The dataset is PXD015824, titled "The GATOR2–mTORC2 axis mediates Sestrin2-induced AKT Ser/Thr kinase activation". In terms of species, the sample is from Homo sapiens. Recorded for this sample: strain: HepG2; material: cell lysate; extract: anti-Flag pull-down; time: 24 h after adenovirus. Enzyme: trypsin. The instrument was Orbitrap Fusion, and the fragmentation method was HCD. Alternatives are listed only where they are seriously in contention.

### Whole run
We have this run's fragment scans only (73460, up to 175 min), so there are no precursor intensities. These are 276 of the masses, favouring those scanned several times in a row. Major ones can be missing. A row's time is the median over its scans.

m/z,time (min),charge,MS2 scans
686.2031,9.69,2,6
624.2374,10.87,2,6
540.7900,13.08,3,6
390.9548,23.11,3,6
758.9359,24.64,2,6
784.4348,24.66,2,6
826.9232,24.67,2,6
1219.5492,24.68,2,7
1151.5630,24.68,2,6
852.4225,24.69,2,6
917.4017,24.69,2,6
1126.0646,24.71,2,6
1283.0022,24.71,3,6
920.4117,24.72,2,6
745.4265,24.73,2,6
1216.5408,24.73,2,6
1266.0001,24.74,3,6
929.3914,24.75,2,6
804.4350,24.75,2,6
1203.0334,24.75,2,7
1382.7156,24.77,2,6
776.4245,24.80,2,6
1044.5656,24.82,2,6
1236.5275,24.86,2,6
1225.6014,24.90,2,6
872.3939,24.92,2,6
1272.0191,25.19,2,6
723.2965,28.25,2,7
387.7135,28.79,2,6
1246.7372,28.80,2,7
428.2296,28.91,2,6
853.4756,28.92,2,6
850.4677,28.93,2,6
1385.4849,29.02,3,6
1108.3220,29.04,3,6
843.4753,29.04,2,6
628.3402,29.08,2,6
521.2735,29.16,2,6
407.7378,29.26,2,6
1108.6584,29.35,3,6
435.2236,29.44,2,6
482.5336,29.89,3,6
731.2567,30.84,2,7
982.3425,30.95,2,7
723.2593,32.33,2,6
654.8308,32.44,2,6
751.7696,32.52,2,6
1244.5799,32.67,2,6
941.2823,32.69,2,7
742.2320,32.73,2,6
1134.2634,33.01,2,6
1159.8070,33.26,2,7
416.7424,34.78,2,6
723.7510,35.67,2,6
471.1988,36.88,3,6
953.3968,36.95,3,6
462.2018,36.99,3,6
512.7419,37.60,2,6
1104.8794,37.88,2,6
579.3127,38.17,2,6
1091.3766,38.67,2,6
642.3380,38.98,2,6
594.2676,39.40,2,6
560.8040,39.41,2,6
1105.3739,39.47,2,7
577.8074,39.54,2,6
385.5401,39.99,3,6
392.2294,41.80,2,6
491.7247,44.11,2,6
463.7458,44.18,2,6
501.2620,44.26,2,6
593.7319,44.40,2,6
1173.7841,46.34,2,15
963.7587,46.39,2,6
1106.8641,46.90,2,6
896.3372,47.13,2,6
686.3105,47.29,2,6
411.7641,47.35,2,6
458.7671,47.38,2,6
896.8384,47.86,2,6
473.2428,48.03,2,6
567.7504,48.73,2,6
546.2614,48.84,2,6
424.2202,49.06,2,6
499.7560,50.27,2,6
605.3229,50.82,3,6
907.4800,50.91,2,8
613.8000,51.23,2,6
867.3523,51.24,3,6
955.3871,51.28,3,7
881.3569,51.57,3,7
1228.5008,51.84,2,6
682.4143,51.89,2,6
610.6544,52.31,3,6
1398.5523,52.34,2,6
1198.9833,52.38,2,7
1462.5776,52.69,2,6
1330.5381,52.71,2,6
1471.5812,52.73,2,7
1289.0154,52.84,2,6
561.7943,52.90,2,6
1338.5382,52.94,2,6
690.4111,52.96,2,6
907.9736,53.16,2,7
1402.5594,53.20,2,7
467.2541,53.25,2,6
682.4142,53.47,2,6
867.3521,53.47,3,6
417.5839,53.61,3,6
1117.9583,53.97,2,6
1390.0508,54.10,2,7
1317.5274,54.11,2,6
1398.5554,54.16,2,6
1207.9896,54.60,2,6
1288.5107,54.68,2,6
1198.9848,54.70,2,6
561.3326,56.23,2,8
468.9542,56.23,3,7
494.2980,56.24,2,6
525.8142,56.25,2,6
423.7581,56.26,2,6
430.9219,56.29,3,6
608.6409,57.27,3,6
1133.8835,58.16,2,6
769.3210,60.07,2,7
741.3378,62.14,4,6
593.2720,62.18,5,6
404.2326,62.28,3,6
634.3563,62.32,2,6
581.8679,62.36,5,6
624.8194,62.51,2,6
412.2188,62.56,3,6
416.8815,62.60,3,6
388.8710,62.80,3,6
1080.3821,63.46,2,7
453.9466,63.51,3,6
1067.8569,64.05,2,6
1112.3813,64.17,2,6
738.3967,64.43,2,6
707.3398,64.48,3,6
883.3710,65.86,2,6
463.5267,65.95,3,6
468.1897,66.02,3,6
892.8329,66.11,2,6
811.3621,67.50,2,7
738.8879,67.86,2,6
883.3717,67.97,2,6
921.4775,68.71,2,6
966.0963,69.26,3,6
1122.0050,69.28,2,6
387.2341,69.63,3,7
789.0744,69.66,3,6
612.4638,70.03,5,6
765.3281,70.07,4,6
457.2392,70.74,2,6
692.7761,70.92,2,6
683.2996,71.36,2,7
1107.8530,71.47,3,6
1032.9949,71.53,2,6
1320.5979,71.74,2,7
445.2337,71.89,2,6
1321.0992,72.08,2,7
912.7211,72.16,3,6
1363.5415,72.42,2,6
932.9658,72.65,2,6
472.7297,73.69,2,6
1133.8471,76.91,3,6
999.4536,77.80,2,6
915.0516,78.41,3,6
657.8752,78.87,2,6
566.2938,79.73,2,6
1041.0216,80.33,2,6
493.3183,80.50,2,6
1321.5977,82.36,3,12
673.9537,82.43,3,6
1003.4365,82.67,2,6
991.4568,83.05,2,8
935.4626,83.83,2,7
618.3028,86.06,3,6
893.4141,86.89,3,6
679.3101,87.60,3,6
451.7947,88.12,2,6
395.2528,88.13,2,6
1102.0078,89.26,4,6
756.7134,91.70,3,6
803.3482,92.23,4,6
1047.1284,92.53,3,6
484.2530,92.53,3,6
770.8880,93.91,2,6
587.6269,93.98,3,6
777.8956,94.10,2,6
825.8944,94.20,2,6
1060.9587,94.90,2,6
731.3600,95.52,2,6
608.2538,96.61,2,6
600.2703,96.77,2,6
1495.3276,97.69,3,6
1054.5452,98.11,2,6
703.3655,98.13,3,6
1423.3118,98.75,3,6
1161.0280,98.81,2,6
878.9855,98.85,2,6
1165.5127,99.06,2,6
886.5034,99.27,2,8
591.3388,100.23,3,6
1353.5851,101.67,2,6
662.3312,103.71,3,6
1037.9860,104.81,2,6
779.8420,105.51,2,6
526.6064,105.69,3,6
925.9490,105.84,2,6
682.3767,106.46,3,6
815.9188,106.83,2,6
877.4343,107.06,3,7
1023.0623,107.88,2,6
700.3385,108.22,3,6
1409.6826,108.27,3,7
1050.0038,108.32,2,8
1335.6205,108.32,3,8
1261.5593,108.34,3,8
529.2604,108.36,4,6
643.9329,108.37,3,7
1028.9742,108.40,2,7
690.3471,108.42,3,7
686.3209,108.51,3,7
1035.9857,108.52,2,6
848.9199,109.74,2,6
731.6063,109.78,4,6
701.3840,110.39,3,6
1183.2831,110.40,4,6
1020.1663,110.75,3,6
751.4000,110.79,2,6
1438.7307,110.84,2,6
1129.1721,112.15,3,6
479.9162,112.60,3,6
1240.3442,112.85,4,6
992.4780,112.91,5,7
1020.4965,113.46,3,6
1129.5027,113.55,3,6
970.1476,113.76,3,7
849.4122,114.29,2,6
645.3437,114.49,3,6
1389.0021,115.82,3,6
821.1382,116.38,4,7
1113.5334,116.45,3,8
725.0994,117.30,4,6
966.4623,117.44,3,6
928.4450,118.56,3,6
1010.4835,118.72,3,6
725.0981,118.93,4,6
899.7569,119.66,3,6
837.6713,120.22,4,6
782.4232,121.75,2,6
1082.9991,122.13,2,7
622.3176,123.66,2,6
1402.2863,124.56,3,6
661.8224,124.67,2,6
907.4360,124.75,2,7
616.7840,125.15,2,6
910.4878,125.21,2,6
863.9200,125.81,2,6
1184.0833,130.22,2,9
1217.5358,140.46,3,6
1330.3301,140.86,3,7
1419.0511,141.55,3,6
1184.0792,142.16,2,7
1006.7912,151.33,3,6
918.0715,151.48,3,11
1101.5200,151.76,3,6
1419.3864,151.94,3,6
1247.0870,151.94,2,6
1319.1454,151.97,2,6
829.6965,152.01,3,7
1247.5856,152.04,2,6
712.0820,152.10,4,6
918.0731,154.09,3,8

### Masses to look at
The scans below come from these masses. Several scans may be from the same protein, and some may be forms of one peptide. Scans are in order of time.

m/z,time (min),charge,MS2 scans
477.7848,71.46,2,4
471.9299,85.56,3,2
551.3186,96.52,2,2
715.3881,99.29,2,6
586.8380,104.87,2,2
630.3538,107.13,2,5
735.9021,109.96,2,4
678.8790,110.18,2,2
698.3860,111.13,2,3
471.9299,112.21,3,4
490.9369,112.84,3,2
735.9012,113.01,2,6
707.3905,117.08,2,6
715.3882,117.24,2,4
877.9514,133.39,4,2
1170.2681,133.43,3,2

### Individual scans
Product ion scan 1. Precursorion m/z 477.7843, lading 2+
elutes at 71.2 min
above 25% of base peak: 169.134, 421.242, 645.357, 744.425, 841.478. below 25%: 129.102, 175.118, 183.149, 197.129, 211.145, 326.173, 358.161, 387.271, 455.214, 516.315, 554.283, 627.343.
Suggested sequence: IPVEEVLR
Conf.: confident, 99%
Runners-up: none
Protein: Sestrin-2 (SESN2, P58004)
What each peak is: 645.357 y5, 744.425 y6, 841.478 y7, 169.134 int. PV-CO, 421.242 y7++, 516.315 y4, 197.129 int. PV, 175.118 y1, 387.271 y3, 183.149 a2, 627.343 y5-H2O, 326.173 int. PVE, 455.214 int. PVEE, 211.145 b2, 358.161 int. VEE, 554.283 int. PVEEV

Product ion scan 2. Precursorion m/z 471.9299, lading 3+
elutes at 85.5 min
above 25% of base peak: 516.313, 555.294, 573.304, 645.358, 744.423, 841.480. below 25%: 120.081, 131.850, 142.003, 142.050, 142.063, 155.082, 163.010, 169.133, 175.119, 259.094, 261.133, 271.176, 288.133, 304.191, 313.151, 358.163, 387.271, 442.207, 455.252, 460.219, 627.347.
Against scan 1, the neutral mass is about 459.21 Da heavier. Shared peaks include scan 1's y1, y3, y4, y5, y6 and y7.
Suggested sequence: GPSAFIPVEEVLR
Conf.: confident, 99%
Runners-up: none
Protein: Sestrin-2 (SESN2, P58004)
What each peak is: 645.358 y5, 516.313 y4, 841.480 y7, 573.304 b6, 744.423 y6, 555.294 b6-H2O, 387.271 y3, 460.219 b5, 175.119 y1, 627.347 y5-H2O, 442.207 b5-H2O, 271.176 y2-NH3, 259.094 int. EE, 120.081 immonium F, 313.151 b4, 358.163 int. VEE, 155.082 b2

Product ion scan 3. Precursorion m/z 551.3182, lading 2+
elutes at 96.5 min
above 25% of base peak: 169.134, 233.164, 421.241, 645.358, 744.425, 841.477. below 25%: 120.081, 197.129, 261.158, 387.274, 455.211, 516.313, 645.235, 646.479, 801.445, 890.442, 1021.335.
Relative to scan 1, this peptide measures about 147.07 Da heavier. Recurring here: that scan's y3, y4, y5, y6, y7 and y7++.
Suggested sequence: FIPVEEVLR
Conf.: confident, 99%
Runners-up: none
Protein: Sestrin-2 (SESN2, P58004)
What each peak is: 841.477 y7, 645.358 y5, 744.425 y6, 233.164 a2, 421.241 y7++, 169.134 int. PV-CO, 120.081 immonium F, 516.313 y4, 197.129 int. PV, 455.211 int. PVEE, 387.274 y3, 261.158 b2

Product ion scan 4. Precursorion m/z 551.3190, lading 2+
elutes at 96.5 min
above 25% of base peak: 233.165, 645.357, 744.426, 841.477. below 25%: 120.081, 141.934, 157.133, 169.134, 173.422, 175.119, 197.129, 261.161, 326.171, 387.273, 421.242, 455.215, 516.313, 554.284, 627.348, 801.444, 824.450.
Same precursor as scan 3 and at about the same time. The peaks in common include scan 3's b2, y3, y4, y5, y6, y7 and y7++.
Suggested sequence: FIPVEEVLR
Conf.: confident, 99%
Runners-up: none
Protein: Sestrin-2 (SESN2, P58004)
What each peak is: 841.477 y7, 645.357 y5, 744.426 y6, 233.165 a2, 169.134 int. PV-CO, 421.242 y7++, 120.081 immonium F, 516.313 y4, 197.129 int. PV, 175.119 y1, 387.273 y3, 455.215 int. PVEE, 326.171 int. PVE, 261.161 b2, 824.450 y7-NH3, 554.284 int. PVEEV, 627.348 y5-H2O

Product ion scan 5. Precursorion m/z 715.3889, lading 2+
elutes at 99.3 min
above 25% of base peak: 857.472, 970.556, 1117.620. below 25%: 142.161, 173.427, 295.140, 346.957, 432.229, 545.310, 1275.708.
Suggested sequence: GPSAFIP(ox)VEEVLR
Conf.: doubtful, 35%
Runners-up: none
Protein: Sestrin-2 (SESN2, P58004), if the peptide is right
What each peak is: 857.472 y7, 1117.620 y9, 970.556 y8, 1275.708 y11, 295.140 b4-H2O

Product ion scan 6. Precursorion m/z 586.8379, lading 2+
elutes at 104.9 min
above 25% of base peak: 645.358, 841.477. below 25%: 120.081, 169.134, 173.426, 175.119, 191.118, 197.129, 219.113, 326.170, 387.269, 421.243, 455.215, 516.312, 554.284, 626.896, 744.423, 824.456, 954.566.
Against scan 4, the neutral mass is about 71.04 Da heavier. Shared peaks include that scan's y1, y3, y4, y5, y6, y7 and y7++.
Suggested sequence: AFIPVEEVLR
Conf.: confident, 99%
Runners-up: none
Protein: Sestrin-2 (SESN2, P58004)
What each peak is: 841.477 y7, 645.358 y5, 191.118 a2, 219.113 b2, 744.423 y6, 421.243 y7++, 169.134 int. PV-CO, 516.312 y4, 954.566 y8, 120.081 immonium F, 455.215 int. PVEE, 824.456 y7-NH3, 197.129 int. PV, 175.119 y1, 387.269 y3, 326.170 int. PVE, 554.284 int. PVEEV

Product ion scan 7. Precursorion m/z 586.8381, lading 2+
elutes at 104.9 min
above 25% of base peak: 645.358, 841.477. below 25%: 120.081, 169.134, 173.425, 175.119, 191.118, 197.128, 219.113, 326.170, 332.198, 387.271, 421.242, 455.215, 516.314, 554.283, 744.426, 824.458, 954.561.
The same precursor as scan 6 and at about the same time. Shared peaks include scan 6's y1, y3, y4, y5, y6, y7, y7++ and y8.
Suggested sequence: AFIPVEEVLR
Conf.: confident, 99%
Runners-up: none
Protein: Sestrin-2 (SESN2, P58004)
What each peak is: 841.477 y7, 645.358 y5, 191.118 a2, 219.113 b2, 744.426 y6, 421.242 y7++, 169.134 int. PV-CO, 516.314 y4, 954.561 y8, 120.081 immonium F, 175.119 y1, 197.128 int. PV, 387.271 y3, 455.215 int. PVEE, 824.458 y7-NH3, 326.170 int. PVE, 332.198 b3, 554.283 int. PVEEV

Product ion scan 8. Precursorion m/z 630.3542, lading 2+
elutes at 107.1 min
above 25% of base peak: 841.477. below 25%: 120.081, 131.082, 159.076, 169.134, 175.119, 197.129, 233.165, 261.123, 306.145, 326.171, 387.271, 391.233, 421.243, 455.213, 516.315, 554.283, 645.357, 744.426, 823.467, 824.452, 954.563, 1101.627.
Compared with scan 7, the neutral mass is about 87.03 Da heavier. The peaks in common include scan 7's y1, y3, y4, y5, y6, y7, y7++ and y8. Shifted by that mass: that scan's b2 to 306.145 (b3 here).
Suggested sequence: SAFIPVEEVLR
Conf.: confident, 99%
Runners-up: none
Protein: Sestrin-2 (SESN2, P58004)
What each peak is: 841.477 y7, 120.081 immonium F, 306.145 b3, 645.357 y5, 421.243 y7++, 954.563 y8, 744.426 y6, 159.076 b2, 455.213 int. PVEE, 516.315 y4, 824.452 y7-NH3, 169.134 int. PV-CO, 554.283 int. PVEEV, 131.082 a2, 1101.627 y9, 175.119 y1, 387.271 y3, 197.129 int. PV, 326.171 int. PVE, 823.467 y7-H2O

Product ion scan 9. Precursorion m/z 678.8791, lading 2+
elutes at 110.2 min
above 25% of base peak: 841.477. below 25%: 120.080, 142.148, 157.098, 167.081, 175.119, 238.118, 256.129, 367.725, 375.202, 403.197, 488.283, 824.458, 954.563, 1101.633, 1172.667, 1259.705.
Compared with scan 2, this peptide measures about 57.02 Da lighter. Recurring here: that scan's y1 and y7. Shifted by that mass: that scan's b4 to 256.129 (b3 here), b5 to 403.197 (b4 here).
Suggested sequence: PSAFIPVEEVLR
Conf.: confident, 99%
Runners-up: none
Protein: Sestrin-2 (SESN2, P58004)
What each peak is: 841.477 y7, 403.197 b4, 375.202 a4, 954.563 y8, 256.129 b3, 1172.667 y10, 1259.705 y11, 238.118 b3-H2O, 1101.633 y9, 157.098 a2, 167.081 b2-H2O, 824.458 y7-NH3, 175.119 y1, 120.080 immonium F

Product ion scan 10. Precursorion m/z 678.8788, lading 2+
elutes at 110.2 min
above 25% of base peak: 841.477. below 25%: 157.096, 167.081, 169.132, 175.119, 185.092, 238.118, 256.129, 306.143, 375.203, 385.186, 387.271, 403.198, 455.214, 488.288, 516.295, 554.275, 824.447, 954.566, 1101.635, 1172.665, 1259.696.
The same precursor as scan 9 and at about the same time. The peaks in common include scan 9's b3, b4, y1, y7, y8, y9, y10 and y11.
Suggested sequence: PSAFIPVEEVLR
Conf.: confident, 99%
Runners-up: none
Protein: Sestrin-2 (SESN2, P58004)
What each peak is: 841.477 y7, 403.198 b4, 375.203 a4, 256.129 b3, 954.566 y8, 1101.635 y9, 1259.696 y11, 1172.665 y10, 238.118 b3-H2O, 167.081 b2-H2O, 185.092 b2, 824.447 y7-NH3, 387.271 y3, 175.119 y1, 385.186 b4-H2O, 157.096 a2, 455.214 int. PVEE, 306.143 int. SAF

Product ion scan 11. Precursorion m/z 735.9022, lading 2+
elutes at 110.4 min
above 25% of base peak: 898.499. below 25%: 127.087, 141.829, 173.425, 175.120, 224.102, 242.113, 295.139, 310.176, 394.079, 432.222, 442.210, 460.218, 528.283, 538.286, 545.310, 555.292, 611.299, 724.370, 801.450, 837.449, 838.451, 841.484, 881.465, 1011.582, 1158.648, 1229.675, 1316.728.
Suggested sequence: GPSAFIPVE(cam)EVLR
Conf.: doubtful, 35%
Runners-up: GPSAFIPVEE(cam)VLR (doubtful, 35%)
Protein: Sestrin-2 (SESN2, P58004), if the peptide is right
What each peak is for the leading candidate: 898.499 y7, 1011.582 y8, 1158.648 y9, 1316.728 y11, 442.210 b5-H2O, 460.218 b5, 555.292 b6-H2O, 224.102 b3-H2O, 611.299 int. PVE(cam)EV, 432.222 a5, 242.113 b3, 881.465 y7-NH3, 175.120 y1, 1229.675 y10, 295.139 b4-H2O, 801.450 y6, 127.087 a2

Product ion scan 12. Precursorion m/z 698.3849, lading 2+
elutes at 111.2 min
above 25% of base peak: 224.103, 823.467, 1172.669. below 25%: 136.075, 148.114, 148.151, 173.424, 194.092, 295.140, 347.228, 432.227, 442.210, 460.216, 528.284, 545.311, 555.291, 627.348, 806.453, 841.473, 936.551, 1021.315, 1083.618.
Suggested sequence: GPSAFIPVE(-h2o)EVLR
Conf.: doubtful, 20%
Runners-up: GPSAFIPVEE(-h2o)VLR (doubtful, 20%)
Protein: Sestrin-2 (SESN2, P58004), if the peptide is right
What each peak is for the leading candidate: 823.467 y7, 224.103 b3-H2O, 627.348 y5, 936.551 y8, 1083.618 y9, 442.210 b5-H2O, 460.216 b5, 432.227 a5, 295.140 b4-H2O, 555.291 b6-H2O

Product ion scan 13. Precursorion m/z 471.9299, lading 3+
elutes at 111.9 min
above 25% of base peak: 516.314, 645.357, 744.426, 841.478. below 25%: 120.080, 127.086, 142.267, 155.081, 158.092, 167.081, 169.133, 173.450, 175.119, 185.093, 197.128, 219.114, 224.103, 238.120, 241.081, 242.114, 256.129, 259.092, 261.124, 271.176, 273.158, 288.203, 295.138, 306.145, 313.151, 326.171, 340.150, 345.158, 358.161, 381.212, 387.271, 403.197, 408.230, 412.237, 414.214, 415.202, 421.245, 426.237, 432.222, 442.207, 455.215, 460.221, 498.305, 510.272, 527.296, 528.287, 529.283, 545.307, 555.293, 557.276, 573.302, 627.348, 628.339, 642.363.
The same precursor as scan 2, but 26 min later. Shared peaks include that scan's b5, b6, y1, y3, y4, y5, y6 and y7.
Suggested sequence: GPSAFIPVEEVLR
Conf.: confident, 99%
Runners-up: none
Protein: Sestrin-2 (SESN2, P58004)
What each peak is: 645.357 y5, 841.478 y7, 516.314 y4, 744.426 y6, 573.302 b6, 555.293 b6-H2O, 387.271 y3, 175.119 y1, 169.133 int. PV-CO, 460.221 b5, 545.307 a6, 627.348 y5-H2O, 442.207 b5-H2O, 432.222 a5, 224.103 b3-H2O, 421.245 y7++, 288.203 y2, 271.176 y2-NH3, 358.161 int. VEE, 197.128 int. PV, 295.138 b4-H2O, 120.080 immonium F, 259.092 int. EE, 313.151 b4, 127.086 a2, 498.305 y4-H2O, 326.171 int. PVE, 306.145 int. SAF, 256.129 int. PSA, 455.215 int. PVEE, 340.150 int. VEE-H2O, 242.114 b3, 158.092 y1-NH3, 403.197 int. PSAF, 412.237 y7-H2O++, 167.081 int. PS-H2O, 238.120 int. PSA-H2O, 241.081 int. EE-H2O, 185.093 int. PS, 219.114 int. AF, 155.081 b2

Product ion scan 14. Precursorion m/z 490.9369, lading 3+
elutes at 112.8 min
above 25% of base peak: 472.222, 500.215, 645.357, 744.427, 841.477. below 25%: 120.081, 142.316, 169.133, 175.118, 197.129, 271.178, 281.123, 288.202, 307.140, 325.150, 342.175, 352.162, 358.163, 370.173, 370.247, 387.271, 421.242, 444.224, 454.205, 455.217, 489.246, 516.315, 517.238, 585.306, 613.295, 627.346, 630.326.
Compared with scan 2, this peptide measures about 57.02 Da heavier. The peaks in common include that scan's y1, y3, y4, y5, y6 and y7. Shifted by that mass: scan 2's b4 to 370.173, b5 to 517.238, b6 to 630.326.
Suggested sequence: (cam)-GPSAFIPVEEVLR
Conf.: leaning, 70%
Runners-up: none
Protein: Sestrin-2 (SESN2, P58004), if the peptide is right
What each peak is: 645.357 y5, 841.477 y7, 744.427 y6, 516.315 y4, 352.162 b4-H2O, 517.238 b5, 169.133 int. PV-CO, 489.246 a5, 370.173 b4, 387.271 y3, 175.118 y1, 630.326 b6, 627.346 y5-H2O, 281.123 b3-H2O, 197.129 int. PV, 358.163 int. VEE, 421.242 y7++, 271.178 y2-NH3, 288.202 y2, 342.175 a4, 120.081 immonium F, 370.247 y3-NH3, 455.217 int. PVEE

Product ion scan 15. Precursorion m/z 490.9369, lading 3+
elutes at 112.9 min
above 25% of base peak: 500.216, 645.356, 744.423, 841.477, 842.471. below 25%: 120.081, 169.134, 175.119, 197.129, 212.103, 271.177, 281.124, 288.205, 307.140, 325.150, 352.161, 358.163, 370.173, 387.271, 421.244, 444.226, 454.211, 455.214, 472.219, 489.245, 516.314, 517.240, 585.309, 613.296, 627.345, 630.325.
Against scan 2, the neutral mass is about 57.02 Da heavier. Shared peaks include that scan's y1, y3, y4, y5, y6 and y7. Shifted by that mass: scan 2's b2 to 212.103, b4 to 370.173, b5 to 517.240, b6 to 630.325.
Suggested sequence: (cam)-GPSAFIPVEEVLR
Conf.: leaning, 70%
Runners-up: none
Protein: Sestrin-2 (SESN2, P58004), if the peptide is right
What each peak is: 645.356 y5, 841.477 y7, 744.423 y6, 516.314 y4, 352.161 b4-H2O, 169.134 int. PV-CO, 370.173 b4, 175.119 y1, 387.271 y3, 627.345 y5-H2O, 489.245 a5, 517.240 b5, 281.124 b3-H2O, 455.214 int. PVEE, 212.103 b2, 197.129 int. PV, 288.205 y2, 630.325 b6, 358.163 int. VEE, 120.081 immonium F, 421.244 y7++, 271.177 y2-NH3

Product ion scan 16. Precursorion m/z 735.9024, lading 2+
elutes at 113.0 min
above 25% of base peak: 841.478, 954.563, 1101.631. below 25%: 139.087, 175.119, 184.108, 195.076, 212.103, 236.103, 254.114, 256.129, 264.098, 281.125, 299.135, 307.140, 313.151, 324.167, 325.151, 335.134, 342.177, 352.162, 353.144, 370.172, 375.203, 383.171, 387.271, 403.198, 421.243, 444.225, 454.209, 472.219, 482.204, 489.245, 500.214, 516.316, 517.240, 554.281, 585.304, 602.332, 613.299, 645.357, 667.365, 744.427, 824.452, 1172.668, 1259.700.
Suggested sequence: (cam)-GPSAFIPVEEVLR
Conf.: tentative, 40%
Runners-up: none
Protein: Sestrin-2 (SESN2, P58004), if the peptide is right
What each peak is: 841.478 y7, 1101.631 y9, 954.563 y8, 1259.700 y11, 352.162 b4-H2O, 1172.668 y10, 370.172 b4, 212.103 b2, 489.245 a5, 281.125 b3-H2O, 516.316 y4, 517.240 b5, 824.452 y7-NH3, 175.119 y1, 554.281 int. PVEEV, 387.271 y3, 403.198 int. PSAF, 184.108 a2, 744.427 y6, 645.357 y5, 667.365 int. PVEEVL, 299.135 b3, 256.129 int. PSA, 421.243 y7++, 342.177 a4

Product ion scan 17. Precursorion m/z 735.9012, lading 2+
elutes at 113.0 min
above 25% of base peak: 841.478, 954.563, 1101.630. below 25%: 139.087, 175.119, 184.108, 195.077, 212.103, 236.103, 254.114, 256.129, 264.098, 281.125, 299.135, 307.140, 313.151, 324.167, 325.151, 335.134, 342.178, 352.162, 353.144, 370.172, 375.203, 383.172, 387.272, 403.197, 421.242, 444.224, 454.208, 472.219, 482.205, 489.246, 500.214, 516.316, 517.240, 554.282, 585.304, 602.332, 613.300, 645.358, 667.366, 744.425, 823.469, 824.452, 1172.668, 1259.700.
Suggested sequence: (cam)-GPSAFIPVEEVLR
Conf.: tentative, 45%
Runners-up: none
Protein: Sestrin-2 (SESN2, P58004), if the peptide is right
What each peak is: 841.478 y7, 1101.630 y9, 954.563 y8, 1259.700 y11, 352.162 b4-H2O, 1172.668 y10, 370.172 b4, 212.103 b2, 489.246 a5, 281.125 b3-H2O, 516.316 y4, 824.452 y7-NH3, 517.240 b5, 175.119 y1, 554.282 int. PVEEV, 184.108 a2, 645.358 y5, 744.425 y6, 387.272 y3, 403.197 int. PSAF, 299.135 b3, 667.366 int. PVEEVL, 342.178 a4, 421.242 y7++, 256.129 int. PSA, 823.469 y7-H2O

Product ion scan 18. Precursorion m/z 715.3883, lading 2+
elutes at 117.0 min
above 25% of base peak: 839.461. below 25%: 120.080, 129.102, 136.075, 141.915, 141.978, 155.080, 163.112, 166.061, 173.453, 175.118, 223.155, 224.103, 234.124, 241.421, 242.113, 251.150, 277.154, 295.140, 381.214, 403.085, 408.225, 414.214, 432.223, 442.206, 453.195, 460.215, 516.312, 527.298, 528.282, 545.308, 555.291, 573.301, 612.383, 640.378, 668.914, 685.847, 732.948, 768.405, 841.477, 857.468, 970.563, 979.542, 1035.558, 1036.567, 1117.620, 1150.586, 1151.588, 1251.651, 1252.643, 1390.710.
Against scan 2, the neutral mass is about 15.99 Da heavier. The peaks in common include scan 2's b2, b5, b6, y1 and y4. Shifted by that mass: scan 2's y7 to 857.468.
Suggested sequence: GPSAFIP(ox)VEEVLR
Conf.: leaning, 70%
Runners-up: none
Protein: Sestrin-2 (SESN2, P58004), if the peptide is right
What each peak is: 839.461 y7-H2O, 857.468 y7, 545.308 a6, 555.291 b6-H2O, 442.206 b5-H2O, 175.118 y1, 1117.620 y9, 432.223 a5, 295.140 b4-H2O, 573.301 b6, 516.312 y4, 460.215 b5, 970.563 y8, 242.113 b3, 224.103 b3-H2O, 120.080 immonium F, 155.080 b2

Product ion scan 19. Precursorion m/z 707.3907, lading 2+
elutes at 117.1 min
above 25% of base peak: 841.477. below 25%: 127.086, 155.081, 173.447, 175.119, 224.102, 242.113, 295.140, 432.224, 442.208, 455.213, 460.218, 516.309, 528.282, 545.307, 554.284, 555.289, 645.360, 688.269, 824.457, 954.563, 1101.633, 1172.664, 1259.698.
Same neutral mass as scan 2, in a different charge state, but 32 min later. Recurring here: that scan's b2, b5, y1, y4, y5 and y7.
Suggested sequence: GPSAFIPVEEVLR
Conf.: confident, 99%
Runners-up: none
Protein: Sestrin-2 (SESN2, P58004)
What each peak is: 841.477 y7, 1101.633 y9, 954.563 y8, 1259.698 y11, 442.208 b5-H2O, 1172.664 y10, 432.224 a5, 224.102 b3-H2O, 555.289 b6-H2O, 242.113 b3, 295.140 b4-H2O, 455.213 int. PVEE, 460.218 b5, 824.457 y7-NH3, 127.086 a2, 554.284 int. PVEEV, 645.360 y5, 516.309 y4, 155.081 b2, 175.119 y1

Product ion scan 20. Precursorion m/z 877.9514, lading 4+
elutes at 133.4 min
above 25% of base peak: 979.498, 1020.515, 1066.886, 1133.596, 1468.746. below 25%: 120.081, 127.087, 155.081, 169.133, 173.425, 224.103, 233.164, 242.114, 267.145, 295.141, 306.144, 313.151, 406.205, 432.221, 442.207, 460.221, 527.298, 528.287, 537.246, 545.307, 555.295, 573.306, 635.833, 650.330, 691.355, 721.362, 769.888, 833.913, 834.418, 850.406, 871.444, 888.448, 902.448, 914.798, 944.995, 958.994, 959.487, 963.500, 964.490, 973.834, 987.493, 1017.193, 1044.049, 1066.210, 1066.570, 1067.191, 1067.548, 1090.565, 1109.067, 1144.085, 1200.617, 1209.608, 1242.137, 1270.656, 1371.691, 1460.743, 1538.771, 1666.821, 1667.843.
Relative to scan 2, the neutral mass is about 2095.01 Da heavier. The peaks in common include scan 2's b2, b4, b5 and b6.
Suggested sequence: GPSAFIPVEEVLREGAESLEQHLGLEALMSSGR
Conf.: confident, 99%
Runners-up: none
Protein: Sestrin-2 (SESN2, P58004)
What each peak is: 1020.515 y10, 979.498 y27+++, 1133.596 y11, 1468.746 y27++, 1017.193 y28+++, 850.406 y8, 545.307 a6, 442.207 b5-H2O, 224.103 b3-H2O, 295.141 b4-H2O, 721.362 y7, 635.833 y12++, 460.221 b5, 1667.843 b32++, 242.114 b3, 127.087 a2, 1270.656 y12, 555.295 b6-H2O, 573.306 b6, 963.500 y9, 432.221 a5, 691.355 y13-NH3++, 155.081 b2, 650.330 y6, 120.081 immonium F, 313.151 b4, 537.246 y5, 306.144 int. SAF, 1066.210 y29+++, 964.490 y18++, 406.205 y4

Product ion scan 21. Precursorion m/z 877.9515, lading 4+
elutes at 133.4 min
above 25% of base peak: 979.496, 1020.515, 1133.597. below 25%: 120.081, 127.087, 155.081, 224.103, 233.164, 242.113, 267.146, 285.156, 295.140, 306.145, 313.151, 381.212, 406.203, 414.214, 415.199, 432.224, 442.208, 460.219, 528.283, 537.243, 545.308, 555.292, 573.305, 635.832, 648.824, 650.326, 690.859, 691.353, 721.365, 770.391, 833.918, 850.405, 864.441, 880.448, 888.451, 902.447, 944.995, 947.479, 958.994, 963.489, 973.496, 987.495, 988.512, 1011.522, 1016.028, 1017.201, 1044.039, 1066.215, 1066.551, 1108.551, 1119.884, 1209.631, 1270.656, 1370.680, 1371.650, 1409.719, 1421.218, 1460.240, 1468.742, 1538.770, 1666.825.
The same precursor as scan 20 and at about the same time. The peaks in common include scan 20's y10, y11, y12, y12++, y27++, y27+++, y28+++ and y29+++.
Suggested sequence: GPSAFIPVEEVLREGAESLEQHLGLEALMSSGR
Conf.: confident, 99%
Runners-up: none
Protein: Sestrin-2 (SESN2, P58004)
What each peak is: 1020.515 y10, 979.496 y27+++, 1133.597 y11, 1468.742 y27++, 850.405 y8, 1066.551 y29+++ isotope, 721.365 y7, 1017.201 y28+++, 442.208 b5-H2O, 555.292 b6-H2O, 460.219 b5, 295.140 b4-H2O, 573.305 b6, 545.308 a6, 224.103 b3-H2O, 1270.656 y12, 127.087 a2, 242.113 b3, 635.832 y12++, 963.489 y9, 432.224 a5, 313.151 b4, 306.145 int. SAF, 650.326 y6, 537.243 y5, 155.081 b2, 1066.215 y29+++, 691.353 y13-NH3++, 120.081 immonium F, 406.203 y4, 880.448 b9-H2O, 690.859 y13-H2O++, 285.156 a4, 1370.680 y25++, 1460.240 y27-NH3++, 864.441 y16++, 1421.218 b27-H2O++

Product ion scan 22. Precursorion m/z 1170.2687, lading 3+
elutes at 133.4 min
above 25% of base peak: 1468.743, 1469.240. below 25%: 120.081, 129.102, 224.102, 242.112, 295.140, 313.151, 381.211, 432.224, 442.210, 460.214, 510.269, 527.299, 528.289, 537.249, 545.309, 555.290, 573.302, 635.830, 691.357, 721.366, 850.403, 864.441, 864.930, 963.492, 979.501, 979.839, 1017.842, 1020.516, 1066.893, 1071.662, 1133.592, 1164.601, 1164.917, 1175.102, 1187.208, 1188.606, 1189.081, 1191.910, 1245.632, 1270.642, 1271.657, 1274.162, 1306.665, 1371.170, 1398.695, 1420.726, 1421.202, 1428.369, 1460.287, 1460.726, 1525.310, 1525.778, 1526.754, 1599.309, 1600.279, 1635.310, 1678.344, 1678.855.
Same neutral mass as scan 21, in a different charge state and at about the same time. Shared peaks include that scan's y8, y9, y10, y11, y12, y12++, y16++ and y27++.
Suggested sequence: GPSAFIPVEEVLREGAESLEQHLGLEALMSSGR
Conf.: fairly confident, 90%
Runners-up: none
Protein: Sestrin-2 (SESN2, P58004)
What each peak is: 1469.240 y27++ isotope, 1468.743 y27++, 1020.516 y10, 545.309 a6, 573.302 b6, 442.210 b5-H2O, 1133.592 y11, 555.290 b6-H2O, 460.214 b5, 432.224 a5, 295.140 b4-H2O, 721.366 y7, 1398.695 y13, 224.102 b3-H2O, 1525.310 y28++, 313.151 b4, 635.830 y12++, 1188.606 b22++, 850.403 y8, 1270.642 y12, 1421.202 b27-H2O++, 1164.601 precursor-NH3+++, 864.441 y16++, 120.081 immonium F, 963.492 y9, 537.249 y5, 691.357 y13-NH3++, 242.112 b3

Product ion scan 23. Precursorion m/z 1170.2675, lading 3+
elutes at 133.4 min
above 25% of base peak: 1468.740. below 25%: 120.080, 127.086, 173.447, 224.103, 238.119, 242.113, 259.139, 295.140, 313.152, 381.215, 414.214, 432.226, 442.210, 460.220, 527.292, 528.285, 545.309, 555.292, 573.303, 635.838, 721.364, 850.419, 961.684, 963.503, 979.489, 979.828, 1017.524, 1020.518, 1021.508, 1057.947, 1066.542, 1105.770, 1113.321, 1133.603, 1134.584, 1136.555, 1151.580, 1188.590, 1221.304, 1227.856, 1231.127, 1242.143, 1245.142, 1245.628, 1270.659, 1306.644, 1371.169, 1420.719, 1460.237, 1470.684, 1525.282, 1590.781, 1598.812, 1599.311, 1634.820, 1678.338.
Same precursor as scan 22 and at about the same time. Recurring here: scan 22's y8, y9, y10, y11, y12, y12++, y27++ and y28++.
Suggested sequence: GPSAFIPVEEVLREGAESLEQHLGLEALMSSGR
Conf.: fairly confident, 90%
Runners-up: none
Protein: Sestrin-2 (SESN2, P58004)
What each peak is: 1468.740 y27++, 1020.518 y10, 1599.311 y29++ isotope, 545.309 a6, 573.303 b6, 1525.282 y28++, 1133.603 y11, 460.220 b5, 1460.237 y27-NH3++, 555.292 b6-H2O, 442.210 b5-H2O, 432.226 a5, 1188.590 b22++, 1598.812 y29++, 295.140 b4-H2O, 721.364 y7, 1270.659 y12, 1245.142 b23++, 313.152 b4, 850.419 y8, 242.113 b3, 963.503 y9, 224.103 b3-H2O, 120.080 immonium F, 635.838 y12++, 414.214 int. REGA, 127.086 a2

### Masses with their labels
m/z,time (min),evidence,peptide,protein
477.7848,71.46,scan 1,IPVEEVLR,SESN2
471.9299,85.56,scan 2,GPSAFIPVEEVLR,SESN2
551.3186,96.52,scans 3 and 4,FIPVEEVLR,SESN2
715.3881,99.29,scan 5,GPSAFIP(ox)VEEVLR (only a guess),"SESN2, if the peptide is right"
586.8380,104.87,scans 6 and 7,AFIPVEEVLR,SESN2
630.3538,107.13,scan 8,SAFIPVEEVLR,SESN2
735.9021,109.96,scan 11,GPSAFIPVE(cam)EVLR (only a guess),"SESN2, if the peptide is right"
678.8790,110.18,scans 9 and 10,PSAFIPVEEVLR,SESN2
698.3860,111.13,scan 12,GPSAFIPVE(-h2o)EVLR (only a guess),"SESN2, if the peptide is right"
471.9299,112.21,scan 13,GPSAFIPVEEVLR,SESN2
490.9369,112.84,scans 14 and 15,(cam)-GPSAFIPVEEVLR (uncertain),"SESN2, if the peptide is right"
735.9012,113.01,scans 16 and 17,(cam)-GPSAFIPVEEVLR (only a guess),"SESN2, if the peptide is right"
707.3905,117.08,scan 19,GPSAFIPVEEVLR,SESN2
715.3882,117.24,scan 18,GPSAFIP(ox)VEEVLR (uncertain),"SESN2, if the peptide is right"
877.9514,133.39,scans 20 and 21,GPSAFIPVEEVLREGAESLEQHLGLEALMSSGR,SESN2
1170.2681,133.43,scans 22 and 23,GPSAFIPVEEVLREGAESLEQHLGLEALMSSGR,SESN2

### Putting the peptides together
- Scans 1, 2, 3, 4, 6, 7, 8, 9, 10, 13, 19, 20, 21, 22 and 23: 7 peptides of Sestrin-2 (SESN2, P58004). These scans cover residues 43-75 of its 480 residues. Scans 5, 11, 12, 14, 15, 16, 17 and 18 may belong here too.